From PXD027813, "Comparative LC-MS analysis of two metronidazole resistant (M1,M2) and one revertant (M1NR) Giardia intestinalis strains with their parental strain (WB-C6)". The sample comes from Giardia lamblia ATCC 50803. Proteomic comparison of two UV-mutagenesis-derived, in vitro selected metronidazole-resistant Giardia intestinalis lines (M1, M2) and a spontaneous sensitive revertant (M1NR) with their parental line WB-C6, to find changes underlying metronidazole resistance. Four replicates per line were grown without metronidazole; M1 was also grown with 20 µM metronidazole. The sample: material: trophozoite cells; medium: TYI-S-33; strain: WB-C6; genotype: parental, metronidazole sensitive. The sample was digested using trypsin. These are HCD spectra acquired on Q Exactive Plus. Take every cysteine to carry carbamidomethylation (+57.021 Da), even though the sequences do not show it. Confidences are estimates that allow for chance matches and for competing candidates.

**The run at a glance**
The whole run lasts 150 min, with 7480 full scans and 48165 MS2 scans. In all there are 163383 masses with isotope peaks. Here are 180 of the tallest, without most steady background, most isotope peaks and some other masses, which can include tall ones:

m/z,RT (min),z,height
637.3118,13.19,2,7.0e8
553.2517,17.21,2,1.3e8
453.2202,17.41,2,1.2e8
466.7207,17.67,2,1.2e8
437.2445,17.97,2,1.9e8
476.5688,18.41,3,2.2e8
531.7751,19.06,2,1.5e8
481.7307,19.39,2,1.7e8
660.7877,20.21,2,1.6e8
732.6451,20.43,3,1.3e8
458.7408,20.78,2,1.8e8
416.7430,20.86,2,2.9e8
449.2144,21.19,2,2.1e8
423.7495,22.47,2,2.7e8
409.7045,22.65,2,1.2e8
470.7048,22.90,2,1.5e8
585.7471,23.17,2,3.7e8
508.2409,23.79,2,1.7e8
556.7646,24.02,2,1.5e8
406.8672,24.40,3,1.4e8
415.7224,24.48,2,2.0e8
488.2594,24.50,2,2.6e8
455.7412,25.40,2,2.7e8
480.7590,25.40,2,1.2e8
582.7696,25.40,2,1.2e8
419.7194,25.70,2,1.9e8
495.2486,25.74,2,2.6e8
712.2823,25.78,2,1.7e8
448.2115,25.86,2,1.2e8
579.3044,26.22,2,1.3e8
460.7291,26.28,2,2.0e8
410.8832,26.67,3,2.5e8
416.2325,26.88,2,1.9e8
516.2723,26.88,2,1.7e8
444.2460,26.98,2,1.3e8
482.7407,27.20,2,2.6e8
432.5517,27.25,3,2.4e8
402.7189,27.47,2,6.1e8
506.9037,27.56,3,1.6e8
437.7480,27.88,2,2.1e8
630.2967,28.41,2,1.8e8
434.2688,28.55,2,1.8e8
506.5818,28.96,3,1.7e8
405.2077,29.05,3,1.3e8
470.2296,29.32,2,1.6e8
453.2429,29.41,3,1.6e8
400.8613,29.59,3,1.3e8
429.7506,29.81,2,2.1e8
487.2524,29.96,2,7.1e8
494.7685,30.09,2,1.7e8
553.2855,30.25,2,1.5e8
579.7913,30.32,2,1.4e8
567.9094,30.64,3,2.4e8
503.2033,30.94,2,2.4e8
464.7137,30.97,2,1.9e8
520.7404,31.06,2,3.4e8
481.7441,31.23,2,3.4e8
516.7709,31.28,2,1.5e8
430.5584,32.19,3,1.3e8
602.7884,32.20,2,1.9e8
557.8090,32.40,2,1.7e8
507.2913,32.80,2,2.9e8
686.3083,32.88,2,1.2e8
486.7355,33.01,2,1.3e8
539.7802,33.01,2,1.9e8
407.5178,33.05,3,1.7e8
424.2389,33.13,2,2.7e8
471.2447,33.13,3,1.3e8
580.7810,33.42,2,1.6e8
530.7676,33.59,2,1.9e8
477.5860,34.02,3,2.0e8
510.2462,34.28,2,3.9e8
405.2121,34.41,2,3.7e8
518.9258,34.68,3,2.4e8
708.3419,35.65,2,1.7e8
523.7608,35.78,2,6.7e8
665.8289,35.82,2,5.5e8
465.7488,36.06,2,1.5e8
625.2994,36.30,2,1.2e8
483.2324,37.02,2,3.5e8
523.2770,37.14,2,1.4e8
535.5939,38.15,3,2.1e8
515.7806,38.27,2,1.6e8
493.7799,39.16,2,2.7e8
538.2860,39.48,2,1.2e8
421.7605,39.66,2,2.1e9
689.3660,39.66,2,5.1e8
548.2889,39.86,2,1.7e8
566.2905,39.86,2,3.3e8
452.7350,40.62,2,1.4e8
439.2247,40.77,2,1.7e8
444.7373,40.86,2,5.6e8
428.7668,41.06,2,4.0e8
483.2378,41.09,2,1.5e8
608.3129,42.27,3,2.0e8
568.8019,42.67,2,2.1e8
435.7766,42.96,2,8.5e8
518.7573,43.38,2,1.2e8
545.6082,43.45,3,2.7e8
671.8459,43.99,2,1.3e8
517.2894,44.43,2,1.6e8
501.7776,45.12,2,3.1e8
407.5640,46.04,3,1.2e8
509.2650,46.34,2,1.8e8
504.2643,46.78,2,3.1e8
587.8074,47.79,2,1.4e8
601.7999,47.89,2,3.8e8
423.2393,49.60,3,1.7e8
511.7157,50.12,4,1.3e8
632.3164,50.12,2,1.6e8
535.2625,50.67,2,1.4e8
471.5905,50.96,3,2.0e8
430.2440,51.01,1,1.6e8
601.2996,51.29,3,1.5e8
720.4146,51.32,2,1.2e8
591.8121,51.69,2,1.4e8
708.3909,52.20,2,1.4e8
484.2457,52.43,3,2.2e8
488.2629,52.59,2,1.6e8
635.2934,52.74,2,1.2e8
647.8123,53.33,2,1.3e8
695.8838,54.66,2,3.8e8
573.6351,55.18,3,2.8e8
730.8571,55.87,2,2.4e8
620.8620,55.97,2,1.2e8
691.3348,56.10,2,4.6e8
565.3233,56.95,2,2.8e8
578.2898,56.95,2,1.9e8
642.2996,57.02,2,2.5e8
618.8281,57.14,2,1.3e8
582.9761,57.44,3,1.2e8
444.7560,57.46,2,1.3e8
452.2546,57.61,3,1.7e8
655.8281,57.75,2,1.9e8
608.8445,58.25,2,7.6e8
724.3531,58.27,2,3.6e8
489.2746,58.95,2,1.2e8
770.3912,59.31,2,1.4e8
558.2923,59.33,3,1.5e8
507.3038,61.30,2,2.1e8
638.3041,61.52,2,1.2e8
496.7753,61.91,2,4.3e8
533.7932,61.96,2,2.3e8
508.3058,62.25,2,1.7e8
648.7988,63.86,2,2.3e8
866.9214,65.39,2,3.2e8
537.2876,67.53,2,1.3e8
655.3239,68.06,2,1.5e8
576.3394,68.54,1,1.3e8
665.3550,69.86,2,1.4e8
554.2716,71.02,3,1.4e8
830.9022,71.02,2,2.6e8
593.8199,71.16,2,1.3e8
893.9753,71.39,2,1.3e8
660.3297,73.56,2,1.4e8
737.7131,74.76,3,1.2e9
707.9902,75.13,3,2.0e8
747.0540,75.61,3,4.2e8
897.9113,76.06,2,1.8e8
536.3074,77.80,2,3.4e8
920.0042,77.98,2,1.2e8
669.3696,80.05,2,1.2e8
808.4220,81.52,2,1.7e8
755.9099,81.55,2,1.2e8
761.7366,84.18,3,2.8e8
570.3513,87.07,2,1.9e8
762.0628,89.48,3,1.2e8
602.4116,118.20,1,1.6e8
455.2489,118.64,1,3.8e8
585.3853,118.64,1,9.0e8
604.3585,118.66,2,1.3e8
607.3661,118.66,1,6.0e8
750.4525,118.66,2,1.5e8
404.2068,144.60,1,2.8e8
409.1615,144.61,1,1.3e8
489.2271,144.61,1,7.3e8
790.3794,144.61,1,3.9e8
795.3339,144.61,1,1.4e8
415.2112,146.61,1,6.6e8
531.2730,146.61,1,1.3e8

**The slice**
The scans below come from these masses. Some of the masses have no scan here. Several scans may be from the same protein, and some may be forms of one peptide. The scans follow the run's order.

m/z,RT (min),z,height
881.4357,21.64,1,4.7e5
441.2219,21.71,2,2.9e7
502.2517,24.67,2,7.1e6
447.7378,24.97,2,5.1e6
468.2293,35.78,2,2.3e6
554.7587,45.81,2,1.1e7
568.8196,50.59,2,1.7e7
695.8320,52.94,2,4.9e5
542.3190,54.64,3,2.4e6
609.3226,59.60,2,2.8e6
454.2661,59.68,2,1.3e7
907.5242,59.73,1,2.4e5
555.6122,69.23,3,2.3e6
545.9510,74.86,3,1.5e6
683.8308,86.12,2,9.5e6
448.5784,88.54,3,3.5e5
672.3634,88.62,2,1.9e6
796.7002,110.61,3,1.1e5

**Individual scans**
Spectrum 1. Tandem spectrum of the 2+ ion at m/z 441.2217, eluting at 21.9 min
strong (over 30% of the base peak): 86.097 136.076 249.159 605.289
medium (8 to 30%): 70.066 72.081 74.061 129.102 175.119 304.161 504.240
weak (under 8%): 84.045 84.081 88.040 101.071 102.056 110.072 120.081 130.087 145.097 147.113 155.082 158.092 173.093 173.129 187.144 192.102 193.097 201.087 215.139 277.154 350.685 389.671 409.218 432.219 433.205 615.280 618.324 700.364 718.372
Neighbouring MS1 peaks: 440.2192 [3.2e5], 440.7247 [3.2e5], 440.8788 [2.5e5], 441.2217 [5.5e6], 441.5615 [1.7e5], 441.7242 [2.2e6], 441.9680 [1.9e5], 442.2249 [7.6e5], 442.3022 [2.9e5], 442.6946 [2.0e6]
Peaks accounted for:
* 175.12 = y1 +R
* 304.16 = y2 +E
* 433.21 = y3 +E
* 504.24 = y4 +A
* 605.29 = y5 +T
* 718.37 = y6 +L
* 277.15 = b2 +YL
* 158.09 = y1-NH3
* 700.36 = y6-H2O
* 350.69 = y6-H2O++
* 249.16 = a2
* 432.22 = p-H2O++
* 145.10 = int(TA-CO)
* 155.08 = int(TA-H2O)
* 173.09 = int(TA)
* 187.14 = int(LT-CO)
* 201.09 = int(AE)
* 215.14 = int(LT)
* 74.06 = immonium T
* 84.05 = immonium E-H2O
* 86.10 = immonium L/I
* 102.06 = immonium E
* 136.08 = immonium Y
Candidate: YLTAEER
Confidence: 99%
Alternatives: n/a
From: Polyadenylate-binding protein (GL50803_005942, A8BKJ8)

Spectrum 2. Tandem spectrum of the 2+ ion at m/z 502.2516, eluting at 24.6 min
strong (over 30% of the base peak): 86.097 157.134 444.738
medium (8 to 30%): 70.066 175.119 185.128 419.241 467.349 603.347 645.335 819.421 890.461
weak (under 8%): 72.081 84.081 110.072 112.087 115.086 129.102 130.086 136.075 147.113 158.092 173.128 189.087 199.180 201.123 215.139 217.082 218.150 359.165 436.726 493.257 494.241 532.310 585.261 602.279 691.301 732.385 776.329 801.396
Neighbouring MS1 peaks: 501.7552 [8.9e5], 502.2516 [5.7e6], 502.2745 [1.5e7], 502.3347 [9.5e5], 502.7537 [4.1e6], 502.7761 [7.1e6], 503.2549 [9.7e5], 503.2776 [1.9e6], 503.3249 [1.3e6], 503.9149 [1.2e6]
Peaks accounted for:
* 175.12 = y1 +R
* 419.24 = y3 +PF
* 645.34 = y5 +PE
* 444.74 = y7++ +SR
* 359.17 = b3 +DSR
* 585.26 = b5 +PE
* 158.09 = y1-NH3
* 70.07 = immonium P
* 112.09 = immonium R-NH3
Candidate: DSRPEPFR
Confidence: 90%
Alternatives: n/a
From: Polyadenylate-binding protein (GL50803_005942, A8BKJ8)

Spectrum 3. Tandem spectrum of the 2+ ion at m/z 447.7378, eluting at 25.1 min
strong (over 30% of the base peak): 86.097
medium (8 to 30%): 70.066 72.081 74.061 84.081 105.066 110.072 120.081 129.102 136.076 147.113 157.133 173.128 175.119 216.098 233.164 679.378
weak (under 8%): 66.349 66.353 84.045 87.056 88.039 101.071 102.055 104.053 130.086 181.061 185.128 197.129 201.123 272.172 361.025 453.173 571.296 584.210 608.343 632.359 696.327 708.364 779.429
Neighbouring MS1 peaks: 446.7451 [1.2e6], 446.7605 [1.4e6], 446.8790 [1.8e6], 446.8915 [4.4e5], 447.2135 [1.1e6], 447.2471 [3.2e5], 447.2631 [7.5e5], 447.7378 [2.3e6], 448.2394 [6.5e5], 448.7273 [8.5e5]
Peaks accounted for:
* 147.11 = y1 +K
* 608.34 = y6
* 679.38 = y7 +A
* 216.10 = b2 +SQ
* 129.10 = y1-H2O
* 130.09 = y1-NH3
* 72.08 = immonium V
* 74.06 = immonium T
* 84.05 = immonium Q-NH3
* 84.08 = immonium K-NH3
* 101.07 = immonium Q
* 120.08 = immonium F
Candidate: SQAGVTGFK
Confidence: 75%
Alternatives: something else (confidence 25%)
From: Polyadenylate-binding protein (GL50803_005942, A8BKJ8), if the peptide is right

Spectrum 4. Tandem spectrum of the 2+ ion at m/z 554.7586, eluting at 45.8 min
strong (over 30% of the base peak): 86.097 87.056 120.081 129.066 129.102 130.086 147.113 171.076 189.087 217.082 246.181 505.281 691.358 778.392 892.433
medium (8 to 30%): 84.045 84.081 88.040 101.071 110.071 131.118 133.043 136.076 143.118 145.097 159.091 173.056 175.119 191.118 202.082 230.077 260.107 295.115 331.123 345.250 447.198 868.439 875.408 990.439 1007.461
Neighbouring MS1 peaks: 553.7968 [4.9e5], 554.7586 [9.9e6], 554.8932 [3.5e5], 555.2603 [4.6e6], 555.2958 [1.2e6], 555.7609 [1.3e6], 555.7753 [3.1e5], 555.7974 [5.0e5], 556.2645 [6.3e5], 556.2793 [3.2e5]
Peaks accounted for:
* 147.11 = y1 +K
* 246.18 = y2 +V
* 345.25 = y3 +V
* 505.28 = y4 +C
* 691.36 = y5 +W
* 778.39 = y6 +S
* 892.43 = y7 +N
* 1007.46 = y8 +D
* 217.08 = b2 +TD
* 331.12 = b3 +N
* 129.10 = y1-H2O
* 130.09 = y1-NH3
* 875.41 = y7-NH3
* 990.44 = y8-NH3
* 189.09 = a2
* 202.08 = int(NS)
* 230.08 = int(DN)
* 260.11 = int(CV)
* 84.08 = immonium K-NH3
* 87.06 = immonium N
* 88.04 = immonium D
* 133.04 = immonium C(cam)
* 159.09 = immonium W
Candidate: TDNSWCVVK
Confidence: 99%
Alternatives: n/a
From: Polyadenylate-binding protein (GL50803_005942, A8BKJ8)

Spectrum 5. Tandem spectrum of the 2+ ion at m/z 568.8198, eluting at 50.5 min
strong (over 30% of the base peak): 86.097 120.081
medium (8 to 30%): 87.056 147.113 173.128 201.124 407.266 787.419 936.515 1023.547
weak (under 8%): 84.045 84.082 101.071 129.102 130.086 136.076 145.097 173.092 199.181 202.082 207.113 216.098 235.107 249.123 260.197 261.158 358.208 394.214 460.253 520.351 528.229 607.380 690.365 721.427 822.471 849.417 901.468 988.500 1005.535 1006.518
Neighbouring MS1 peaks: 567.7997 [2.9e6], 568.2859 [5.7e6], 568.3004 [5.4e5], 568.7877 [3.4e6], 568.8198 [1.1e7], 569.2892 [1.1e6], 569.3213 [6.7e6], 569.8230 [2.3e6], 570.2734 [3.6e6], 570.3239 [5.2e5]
Peaks accounted for:
* 147.11 = y1 +K
* 260.20 = y2 +I
* 407.27 = y3 +F
* 520.35 = y4 +I
* 607.38 = y5 +S
* 721.43 = y6 +N
* 822.47 = y7 +T
* 936.52 = y8 +N
* 1023.55 = y9 +S
* 201.12 = b2 +IS
* 129.10 = y1-H2O
* 130.09 = y1-NH3
* 460.25 = y8-NH3++
* 1005.54 = y9-H2O
* 1006.52 = y9-NH3
* 173.13 = a2
* 202.08 = int(SN)
* 216.10 = int(NT)
* 261.16 = int(IF)
* 84.08 = immonium K-NH3
* 86.10 = immonium L/I
* 87.06 = immonium N
* 120.08 = immonium F
Candidate: ISNTNSIFIK
Confidence: 99%
Alternatives: n/a
From: Polyadenylate-binding protein (GL50803_005942, A8BKJ8)

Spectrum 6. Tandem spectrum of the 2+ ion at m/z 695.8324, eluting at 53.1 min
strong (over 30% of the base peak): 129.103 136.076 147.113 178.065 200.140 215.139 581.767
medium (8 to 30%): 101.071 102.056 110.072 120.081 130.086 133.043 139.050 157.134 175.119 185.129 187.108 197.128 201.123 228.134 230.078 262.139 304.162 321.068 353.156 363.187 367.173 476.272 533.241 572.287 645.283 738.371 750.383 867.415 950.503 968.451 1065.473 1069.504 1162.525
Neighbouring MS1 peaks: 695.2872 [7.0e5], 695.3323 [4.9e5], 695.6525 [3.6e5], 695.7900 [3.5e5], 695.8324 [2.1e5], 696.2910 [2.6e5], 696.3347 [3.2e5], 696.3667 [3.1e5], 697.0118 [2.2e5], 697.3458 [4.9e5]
Peaks accounted for:
* 147.11 = y1 +K
* 262.14 = y2 +D
* 1065.47 = y9
* 533.24 = y9++
* 1162.53 = y10 +P
* 581.77 = y10++
* 228.13 = b2 +NI
* 129.10 = y1-H2O
* 130.09 = y1-NH3
* 200.14 = a2
* 102.06 = immonium E
* 136.08 = immonium Y
Candidate: NIPPEYADDLDK as its M+1 isotope
Confidence: 75%
Alternatives: something else (confidence 25%)
From: Polyadenylate-binding protein (GL50803_005942, A8BKJ8), if the peptide is right

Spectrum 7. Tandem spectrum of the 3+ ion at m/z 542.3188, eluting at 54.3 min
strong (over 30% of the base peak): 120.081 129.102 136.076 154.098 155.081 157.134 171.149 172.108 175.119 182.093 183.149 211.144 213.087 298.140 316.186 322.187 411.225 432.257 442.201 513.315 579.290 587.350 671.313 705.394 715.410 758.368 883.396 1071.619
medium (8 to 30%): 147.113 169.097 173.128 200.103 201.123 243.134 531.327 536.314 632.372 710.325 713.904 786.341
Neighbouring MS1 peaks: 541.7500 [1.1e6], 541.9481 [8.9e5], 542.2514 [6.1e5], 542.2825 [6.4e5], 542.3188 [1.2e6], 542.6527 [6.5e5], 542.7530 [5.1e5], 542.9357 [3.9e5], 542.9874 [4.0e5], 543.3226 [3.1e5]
Peaks accounted for:
* 175.12 = y1 +R
* 432.26 = y4 +SGL
* 531.33 = y5 +V
* 632.37 = y6 +T
* 1071.62 = y10
* 536.31 = y10++
* 713.90 = y13++ +QNL
* 513.32 = y5-H2O
* 705.39 = y13-NH3++
* 171.15 = a2
Candidate: VVQNLPKDVTVSGLR
Confidence: 90%
Alternatives: n/a
From: Polyadenylate-binding protein (GL50803_005942, A8BKJ8)

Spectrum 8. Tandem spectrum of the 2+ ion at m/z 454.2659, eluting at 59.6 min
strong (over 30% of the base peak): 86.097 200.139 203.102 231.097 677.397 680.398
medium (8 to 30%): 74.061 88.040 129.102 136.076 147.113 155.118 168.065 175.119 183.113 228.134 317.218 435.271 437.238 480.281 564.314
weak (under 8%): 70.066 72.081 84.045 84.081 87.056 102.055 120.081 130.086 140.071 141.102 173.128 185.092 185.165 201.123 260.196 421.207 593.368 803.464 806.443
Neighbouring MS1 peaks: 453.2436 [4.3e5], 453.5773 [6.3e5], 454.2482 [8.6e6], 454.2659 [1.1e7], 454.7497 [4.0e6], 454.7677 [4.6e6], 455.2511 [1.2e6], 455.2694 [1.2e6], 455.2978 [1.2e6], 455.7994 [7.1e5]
Peaks accounted for:
* 147.11 = y1 +K
* 260.20 = y2 +L
* 317.22 = y3 +G
* 480.28 = y4 +Y
* 593.37 = y5 +I
* 680.40 = y6 +S
* 228.13 = b2 +NI
* 129.10 = y1-H2O
* 130.09 = y1-NH3
* 87.06 = a1
* 200.14 = a2
* 173.13 = int(IS-CO)
* 183.11 = int(IS-H2O)
* 201.12 = int(IS)
* 421.21 = int(SIYG)
* 84.08 = immonium K-NH3
* 86.10 = immonium L/I
* 136.08 = immonium Y
Candidate: NISIYGLK
Confidence: 99%
Alternatives: n/a
From: Polyadenylate-binding protein (GL50803_005942, A8BKJ8)

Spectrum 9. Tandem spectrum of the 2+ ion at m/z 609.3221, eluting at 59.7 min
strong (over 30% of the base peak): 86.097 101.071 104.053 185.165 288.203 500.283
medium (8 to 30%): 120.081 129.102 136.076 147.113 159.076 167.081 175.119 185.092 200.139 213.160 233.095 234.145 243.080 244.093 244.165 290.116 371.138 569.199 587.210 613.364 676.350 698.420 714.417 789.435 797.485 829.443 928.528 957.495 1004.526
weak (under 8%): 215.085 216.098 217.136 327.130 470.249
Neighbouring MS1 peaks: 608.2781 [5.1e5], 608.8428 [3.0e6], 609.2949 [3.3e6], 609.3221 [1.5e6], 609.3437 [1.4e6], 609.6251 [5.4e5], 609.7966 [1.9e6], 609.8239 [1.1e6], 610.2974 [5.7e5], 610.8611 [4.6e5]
Peaks accounted for:
* 147.11 = y1 +K
* 244.17 = y2 +P
* 698.42 = y6
* 797.49 = y7 +V
* 928.53 = y8 +M
* 159.08 = b2 +TG
* 290.12 = b3 +M
* 129.10 = y1-H2O
* 86.10 = immonium L/I
* 101.07 = immonium Q
* 104.05 = immonium M
Candidate: TGMMVVQNLPK
Confidence: 99%
Alternatives: n/a
From: Polyadenylate-binding protein (GL50803_005942, A8BKJ8)

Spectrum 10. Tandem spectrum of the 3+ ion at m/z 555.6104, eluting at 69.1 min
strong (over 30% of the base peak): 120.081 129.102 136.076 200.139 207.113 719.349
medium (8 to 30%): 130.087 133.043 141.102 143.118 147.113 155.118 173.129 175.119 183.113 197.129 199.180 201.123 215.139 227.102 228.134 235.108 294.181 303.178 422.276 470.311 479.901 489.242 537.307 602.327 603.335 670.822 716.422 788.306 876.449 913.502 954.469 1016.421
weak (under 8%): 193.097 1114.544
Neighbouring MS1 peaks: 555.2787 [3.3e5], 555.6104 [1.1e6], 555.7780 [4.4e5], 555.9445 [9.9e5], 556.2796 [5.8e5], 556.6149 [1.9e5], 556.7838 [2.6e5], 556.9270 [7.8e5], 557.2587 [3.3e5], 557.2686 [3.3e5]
Peaks accounted for:
* 147.11 = y1 +K
* 294.18 = y2 +F
* 422.28 = y3 +K
* 537.31 = y4 +D
* 1114.54 = y9
* 670.82 = y11++ +PE
* 719.35 = y12++ +P
* 479.90 = y12+++
* 228.13 = b2 +NI
* 129.10 = y1-H2O
* 130.09 = y1-NH3
* 200.14 = a2
* 207.11 = int(YA-CO)
* 227.10 = int(PE)
* 235.11 = int(YA)
* 120.08 = immonium F
* 136.08 = immonium Y
Candidate: NIPPEYADDLDKFK
Confidence: 99%
Alternatives: n/a
From: Polyadenylate-binding protein (GL50803_005942, A8BKJ8)

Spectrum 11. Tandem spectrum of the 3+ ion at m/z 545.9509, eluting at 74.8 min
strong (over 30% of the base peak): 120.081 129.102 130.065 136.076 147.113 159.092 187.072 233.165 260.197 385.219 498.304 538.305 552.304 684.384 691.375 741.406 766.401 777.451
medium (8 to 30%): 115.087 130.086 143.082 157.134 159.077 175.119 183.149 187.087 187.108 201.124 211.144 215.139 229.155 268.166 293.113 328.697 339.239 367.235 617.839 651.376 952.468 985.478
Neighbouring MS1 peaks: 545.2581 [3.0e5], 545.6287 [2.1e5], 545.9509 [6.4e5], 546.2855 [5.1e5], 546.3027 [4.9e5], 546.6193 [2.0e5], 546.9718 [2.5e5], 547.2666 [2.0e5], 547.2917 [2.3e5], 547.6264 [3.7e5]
Peaks accounted for:
* 147.11 = y1 +K
* 260.20 = y2 +I
* 552.30 = y4 +YE
* 651.38 = y5 +V
* 766.40 = y6 +D
* 952.47 = y8 +GE
* 385.22 = b3 +IRD
* 498.30 = b4 +I
* 684.38 = b5 +W
* 741.41 = b6 +G
* 985.48 = b8 +ED
* 129.10 = y1-H2O
* 130.09 = y1-NH3
* 159.08 = int(GE-CO)
* 187.07 = int(GE)
* 293.11 = int(YE)
* 136.08 = immonium Y
* 159.09 = immonium W
Candidate: IRDIWGEDVYEIK
Confidence: 99%
Alternatives: n/a
From: Polyadenylate-binding protein (GL50803_005942, A8BKJ8)

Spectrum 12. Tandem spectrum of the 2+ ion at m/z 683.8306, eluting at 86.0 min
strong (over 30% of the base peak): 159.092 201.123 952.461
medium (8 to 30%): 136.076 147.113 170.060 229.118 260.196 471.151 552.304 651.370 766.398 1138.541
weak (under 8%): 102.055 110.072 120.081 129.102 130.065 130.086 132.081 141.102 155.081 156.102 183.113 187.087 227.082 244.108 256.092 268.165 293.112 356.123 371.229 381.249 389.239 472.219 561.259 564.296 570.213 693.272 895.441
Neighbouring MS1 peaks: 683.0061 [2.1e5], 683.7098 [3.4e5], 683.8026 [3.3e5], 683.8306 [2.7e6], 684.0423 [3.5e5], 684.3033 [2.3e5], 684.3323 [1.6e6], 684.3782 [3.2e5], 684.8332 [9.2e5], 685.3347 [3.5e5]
Relative to scan 11, this peptide measures about 269.18 Da lighter. The peaks in common include scan 11's y1, y2, y4, y5, y6 and y8. Moved by the same mass: that scan's b4 to 229.12 (b2 here), b6 to 472.22 (b4 here).
Peaks accounted for:
* 147.11 = y1 +K
* 260.20 = y2 +I
* 389.24 = y3 +E
* 552.30 = y4 +Y
* 651.37 = y5 +V
* 766.40 = y6 +D
* 895.44 = y7 +E
* 952.46 = y8 +G
* 1138.54 = y9 +W
* 229.12 = b2 +DI
* 472.22 = b4 +WG
* 129.10 = y1-H2O
* 130.09 = y1-NH3
* 371.23 = y3-H2O
* 561.26 = y9-NH3++
* 201.12 = a2
* 244.11 = int(WG)
* 293.11 = int(YE)
* 102.06 = immonium E
* 136.08 = immonium Y
* 159.09 = immonium W
Candidate: DIWGEDVYEIK
Confidence: 99%
Alternatives: n/a
From: Polyadenylate-binding protein (GL50803_005942, A8BKJ8)

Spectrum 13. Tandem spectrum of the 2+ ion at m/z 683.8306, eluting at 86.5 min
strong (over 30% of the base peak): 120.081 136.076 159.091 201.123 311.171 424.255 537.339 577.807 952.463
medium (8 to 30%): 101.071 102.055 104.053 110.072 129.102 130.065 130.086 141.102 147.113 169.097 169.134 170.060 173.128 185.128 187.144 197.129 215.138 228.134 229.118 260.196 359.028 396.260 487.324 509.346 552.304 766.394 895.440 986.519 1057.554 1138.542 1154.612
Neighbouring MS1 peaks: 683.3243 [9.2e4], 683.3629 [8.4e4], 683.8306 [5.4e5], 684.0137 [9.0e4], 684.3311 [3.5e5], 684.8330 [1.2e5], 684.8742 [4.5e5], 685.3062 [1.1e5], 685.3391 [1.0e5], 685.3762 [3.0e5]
Same precursor as scan 12. Recurring here: scan 12's b2, y1, y2, y4, y6, y7, y8 and y9.
Peaks accounted for:
* 147.11 = y1 +K
* 260.20 = y2 +I
* 552.30 = y4 +YE
* 766.39 = y6 +DV
* 895.44 = y7 +E
* 952.46 = y8 +G
* 1138.54 = y9 +W
* 229.12 = b2 +DI
* 129.10 = y1-H2O
* 130.09 = y1-NH3
* 201.12 = a2
* 102.06 = immonium E
* 136.08 = immonium Y
* 159.09 = immonium W
Candidate: DIWGEDVYEIK
Confidence: 99%
Alternatives: n/a
From: Polyadenylate-binding protein (GL50803_005942, A8BKJ8)

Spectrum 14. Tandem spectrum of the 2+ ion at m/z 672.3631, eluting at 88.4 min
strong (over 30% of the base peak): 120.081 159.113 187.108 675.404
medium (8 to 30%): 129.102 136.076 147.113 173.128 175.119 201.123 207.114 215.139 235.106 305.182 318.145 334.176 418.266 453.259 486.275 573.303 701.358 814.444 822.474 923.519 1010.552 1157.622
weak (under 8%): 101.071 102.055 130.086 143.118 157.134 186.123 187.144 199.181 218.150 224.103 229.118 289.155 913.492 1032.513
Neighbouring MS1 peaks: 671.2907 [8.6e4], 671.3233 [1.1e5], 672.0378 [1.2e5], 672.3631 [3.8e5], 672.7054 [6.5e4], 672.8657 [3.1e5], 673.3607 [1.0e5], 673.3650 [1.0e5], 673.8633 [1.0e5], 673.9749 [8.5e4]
Peaks accounted for:
* 147.11 = y1 +K
* 218.15 = y2 +A
* 305.18 = y3 +S
* 418.27 = y4 +L
* 675.40 = y7 +GTV
* 822.47 = y8 +F
* 923.52 = y9 +T
* 1010.55 = y10 +S
* 1157.62 = y11 +F
* 187.11 = b2 +SV
* 334.18 = b3 +F
* 129.10 = y1-H2O
* 130.09 = y1-NH3
* 201.12 = y2-NH3
* 453.26 = y9-H2O++
* 159.11 = a2
* 207.11 = int(FS-CO)
* 235.11 = int(FS)
* 120.08 = immonium F
Candidate: SVFSTFGTVLSAK
Confidence: 99%
Alternatives: n/a
From: Polyadenylate-binding protein (GL50803_005942, A8BKJ8)

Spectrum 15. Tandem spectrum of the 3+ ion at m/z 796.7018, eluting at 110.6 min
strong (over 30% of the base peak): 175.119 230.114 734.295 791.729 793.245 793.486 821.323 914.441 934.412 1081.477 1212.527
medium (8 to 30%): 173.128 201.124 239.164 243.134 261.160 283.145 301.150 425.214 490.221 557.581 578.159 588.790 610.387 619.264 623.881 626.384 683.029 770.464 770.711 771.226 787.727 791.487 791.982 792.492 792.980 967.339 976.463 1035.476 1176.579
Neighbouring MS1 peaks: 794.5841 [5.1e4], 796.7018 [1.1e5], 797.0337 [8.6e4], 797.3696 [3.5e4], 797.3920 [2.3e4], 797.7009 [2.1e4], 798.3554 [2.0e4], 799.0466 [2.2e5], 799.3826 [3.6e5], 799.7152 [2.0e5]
Peaks accounted for:
* 175.12 = y1 +R
* 490.22 = y4 +EAD
* 619.26 = y5 +E
* 734.30 = y6 +D
* 821.32 = y7 +S
* 934.41 = y8 +L
* 1081.48 = y9 +F
* 1212.53 = y10 +M
* 230.11 = b2 +TQ
* 301.15 = b3 +A
* 914.44 = b10
* 1176.58 = b12 +YV
* 1035.48 = y19-H2O++
* 283.15 = b3-H2O
* 173.13 = int(LS-CO)
* 201.12 = int(LS)
* 261.16 = int(FL)
Candidate: TQAPIGSAMGYVMFLSDEEADR
Confidence: 99%
Alternatives: n/a
From: Polyadenylate-binding protein (GL50803_005942, A8BKJ8)

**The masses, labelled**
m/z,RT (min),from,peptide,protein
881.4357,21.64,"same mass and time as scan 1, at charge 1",YLTAEER,Polyadenylate-binding protein (A8BKJ8)
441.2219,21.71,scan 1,YLTAEER,Polyadenylate-binding protein (A8BKJ8)
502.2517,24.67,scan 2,DSRPEPFR,Polyadenylate-binding protein (A8BKJ8)
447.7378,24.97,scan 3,SQAGVTGFK (uncertain),"Polyadenylate-binding protein (A8BKJ8), if the peptide is right"
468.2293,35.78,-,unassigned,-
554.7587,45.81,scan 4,TDNSWCVVK,Polyadenylate-binding protein (A8BKJ8)
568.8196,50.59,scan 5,ISNTNSIFIK,Polyadenylate-binding protein (A8BKJ8)
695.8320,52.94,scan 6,NIPPEYADDLDK as its M+1 isotope (uncertain),"Polyadenylate-binding protein (A8BKJ8), if the peptide is right"
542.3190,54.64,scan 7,VVQNLPKDVTVSGLR,Polyadenylate-binding protein (A8BKJ8)
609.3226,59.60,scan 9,TGMMVVQNLPK,Polyadenylate-binding protein (A8BKJ8)
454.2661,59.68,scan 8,NISIYGLK,Polyadenylate-binding protein (A8BKJ8)
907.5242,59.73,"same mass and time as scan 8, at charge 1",NISIYGLK,Polyadenylate-binding protein (A8BKJ8)
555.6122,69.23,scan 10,NIPPEYADDLDKFK,Polyadenylate-binding protein (A8BKJ8)
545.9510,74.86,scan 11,IRDIWGEDVYEIK,Polyadenylate-binding protein (A8BKJ8)
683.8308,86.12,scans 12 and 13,DIWGEDVYEIK,Polyadenylate-binding protein (A8BKJ8)
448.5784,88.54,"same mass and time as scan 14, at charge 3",SVFSTFGTVLSAK,Polyadenylate-binding protein (A8BKJ8)
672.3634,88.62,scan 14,SVFSTFGTVLSAK,Polyadenylate-binding protein (A8BKJ8)
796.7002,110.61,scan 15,TQAPIGSAMGYVMFLSDEEADR,Polyadenylate-binding protein (A8BKJ8)

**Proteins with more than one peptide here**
- Scans 1, 2, 4, 5, 7, 8, 9, 10, 11, 12, 13, 14 and 15: 12 peptides of Polyadenylate-binding protein (GL50803_005942, A8BKJ8). These scans cover residues 105-136, 152-173, 193-223, 251-267, 322-329 and 341-353 of its 442 residues. Scans 3 and 6 may belong here too.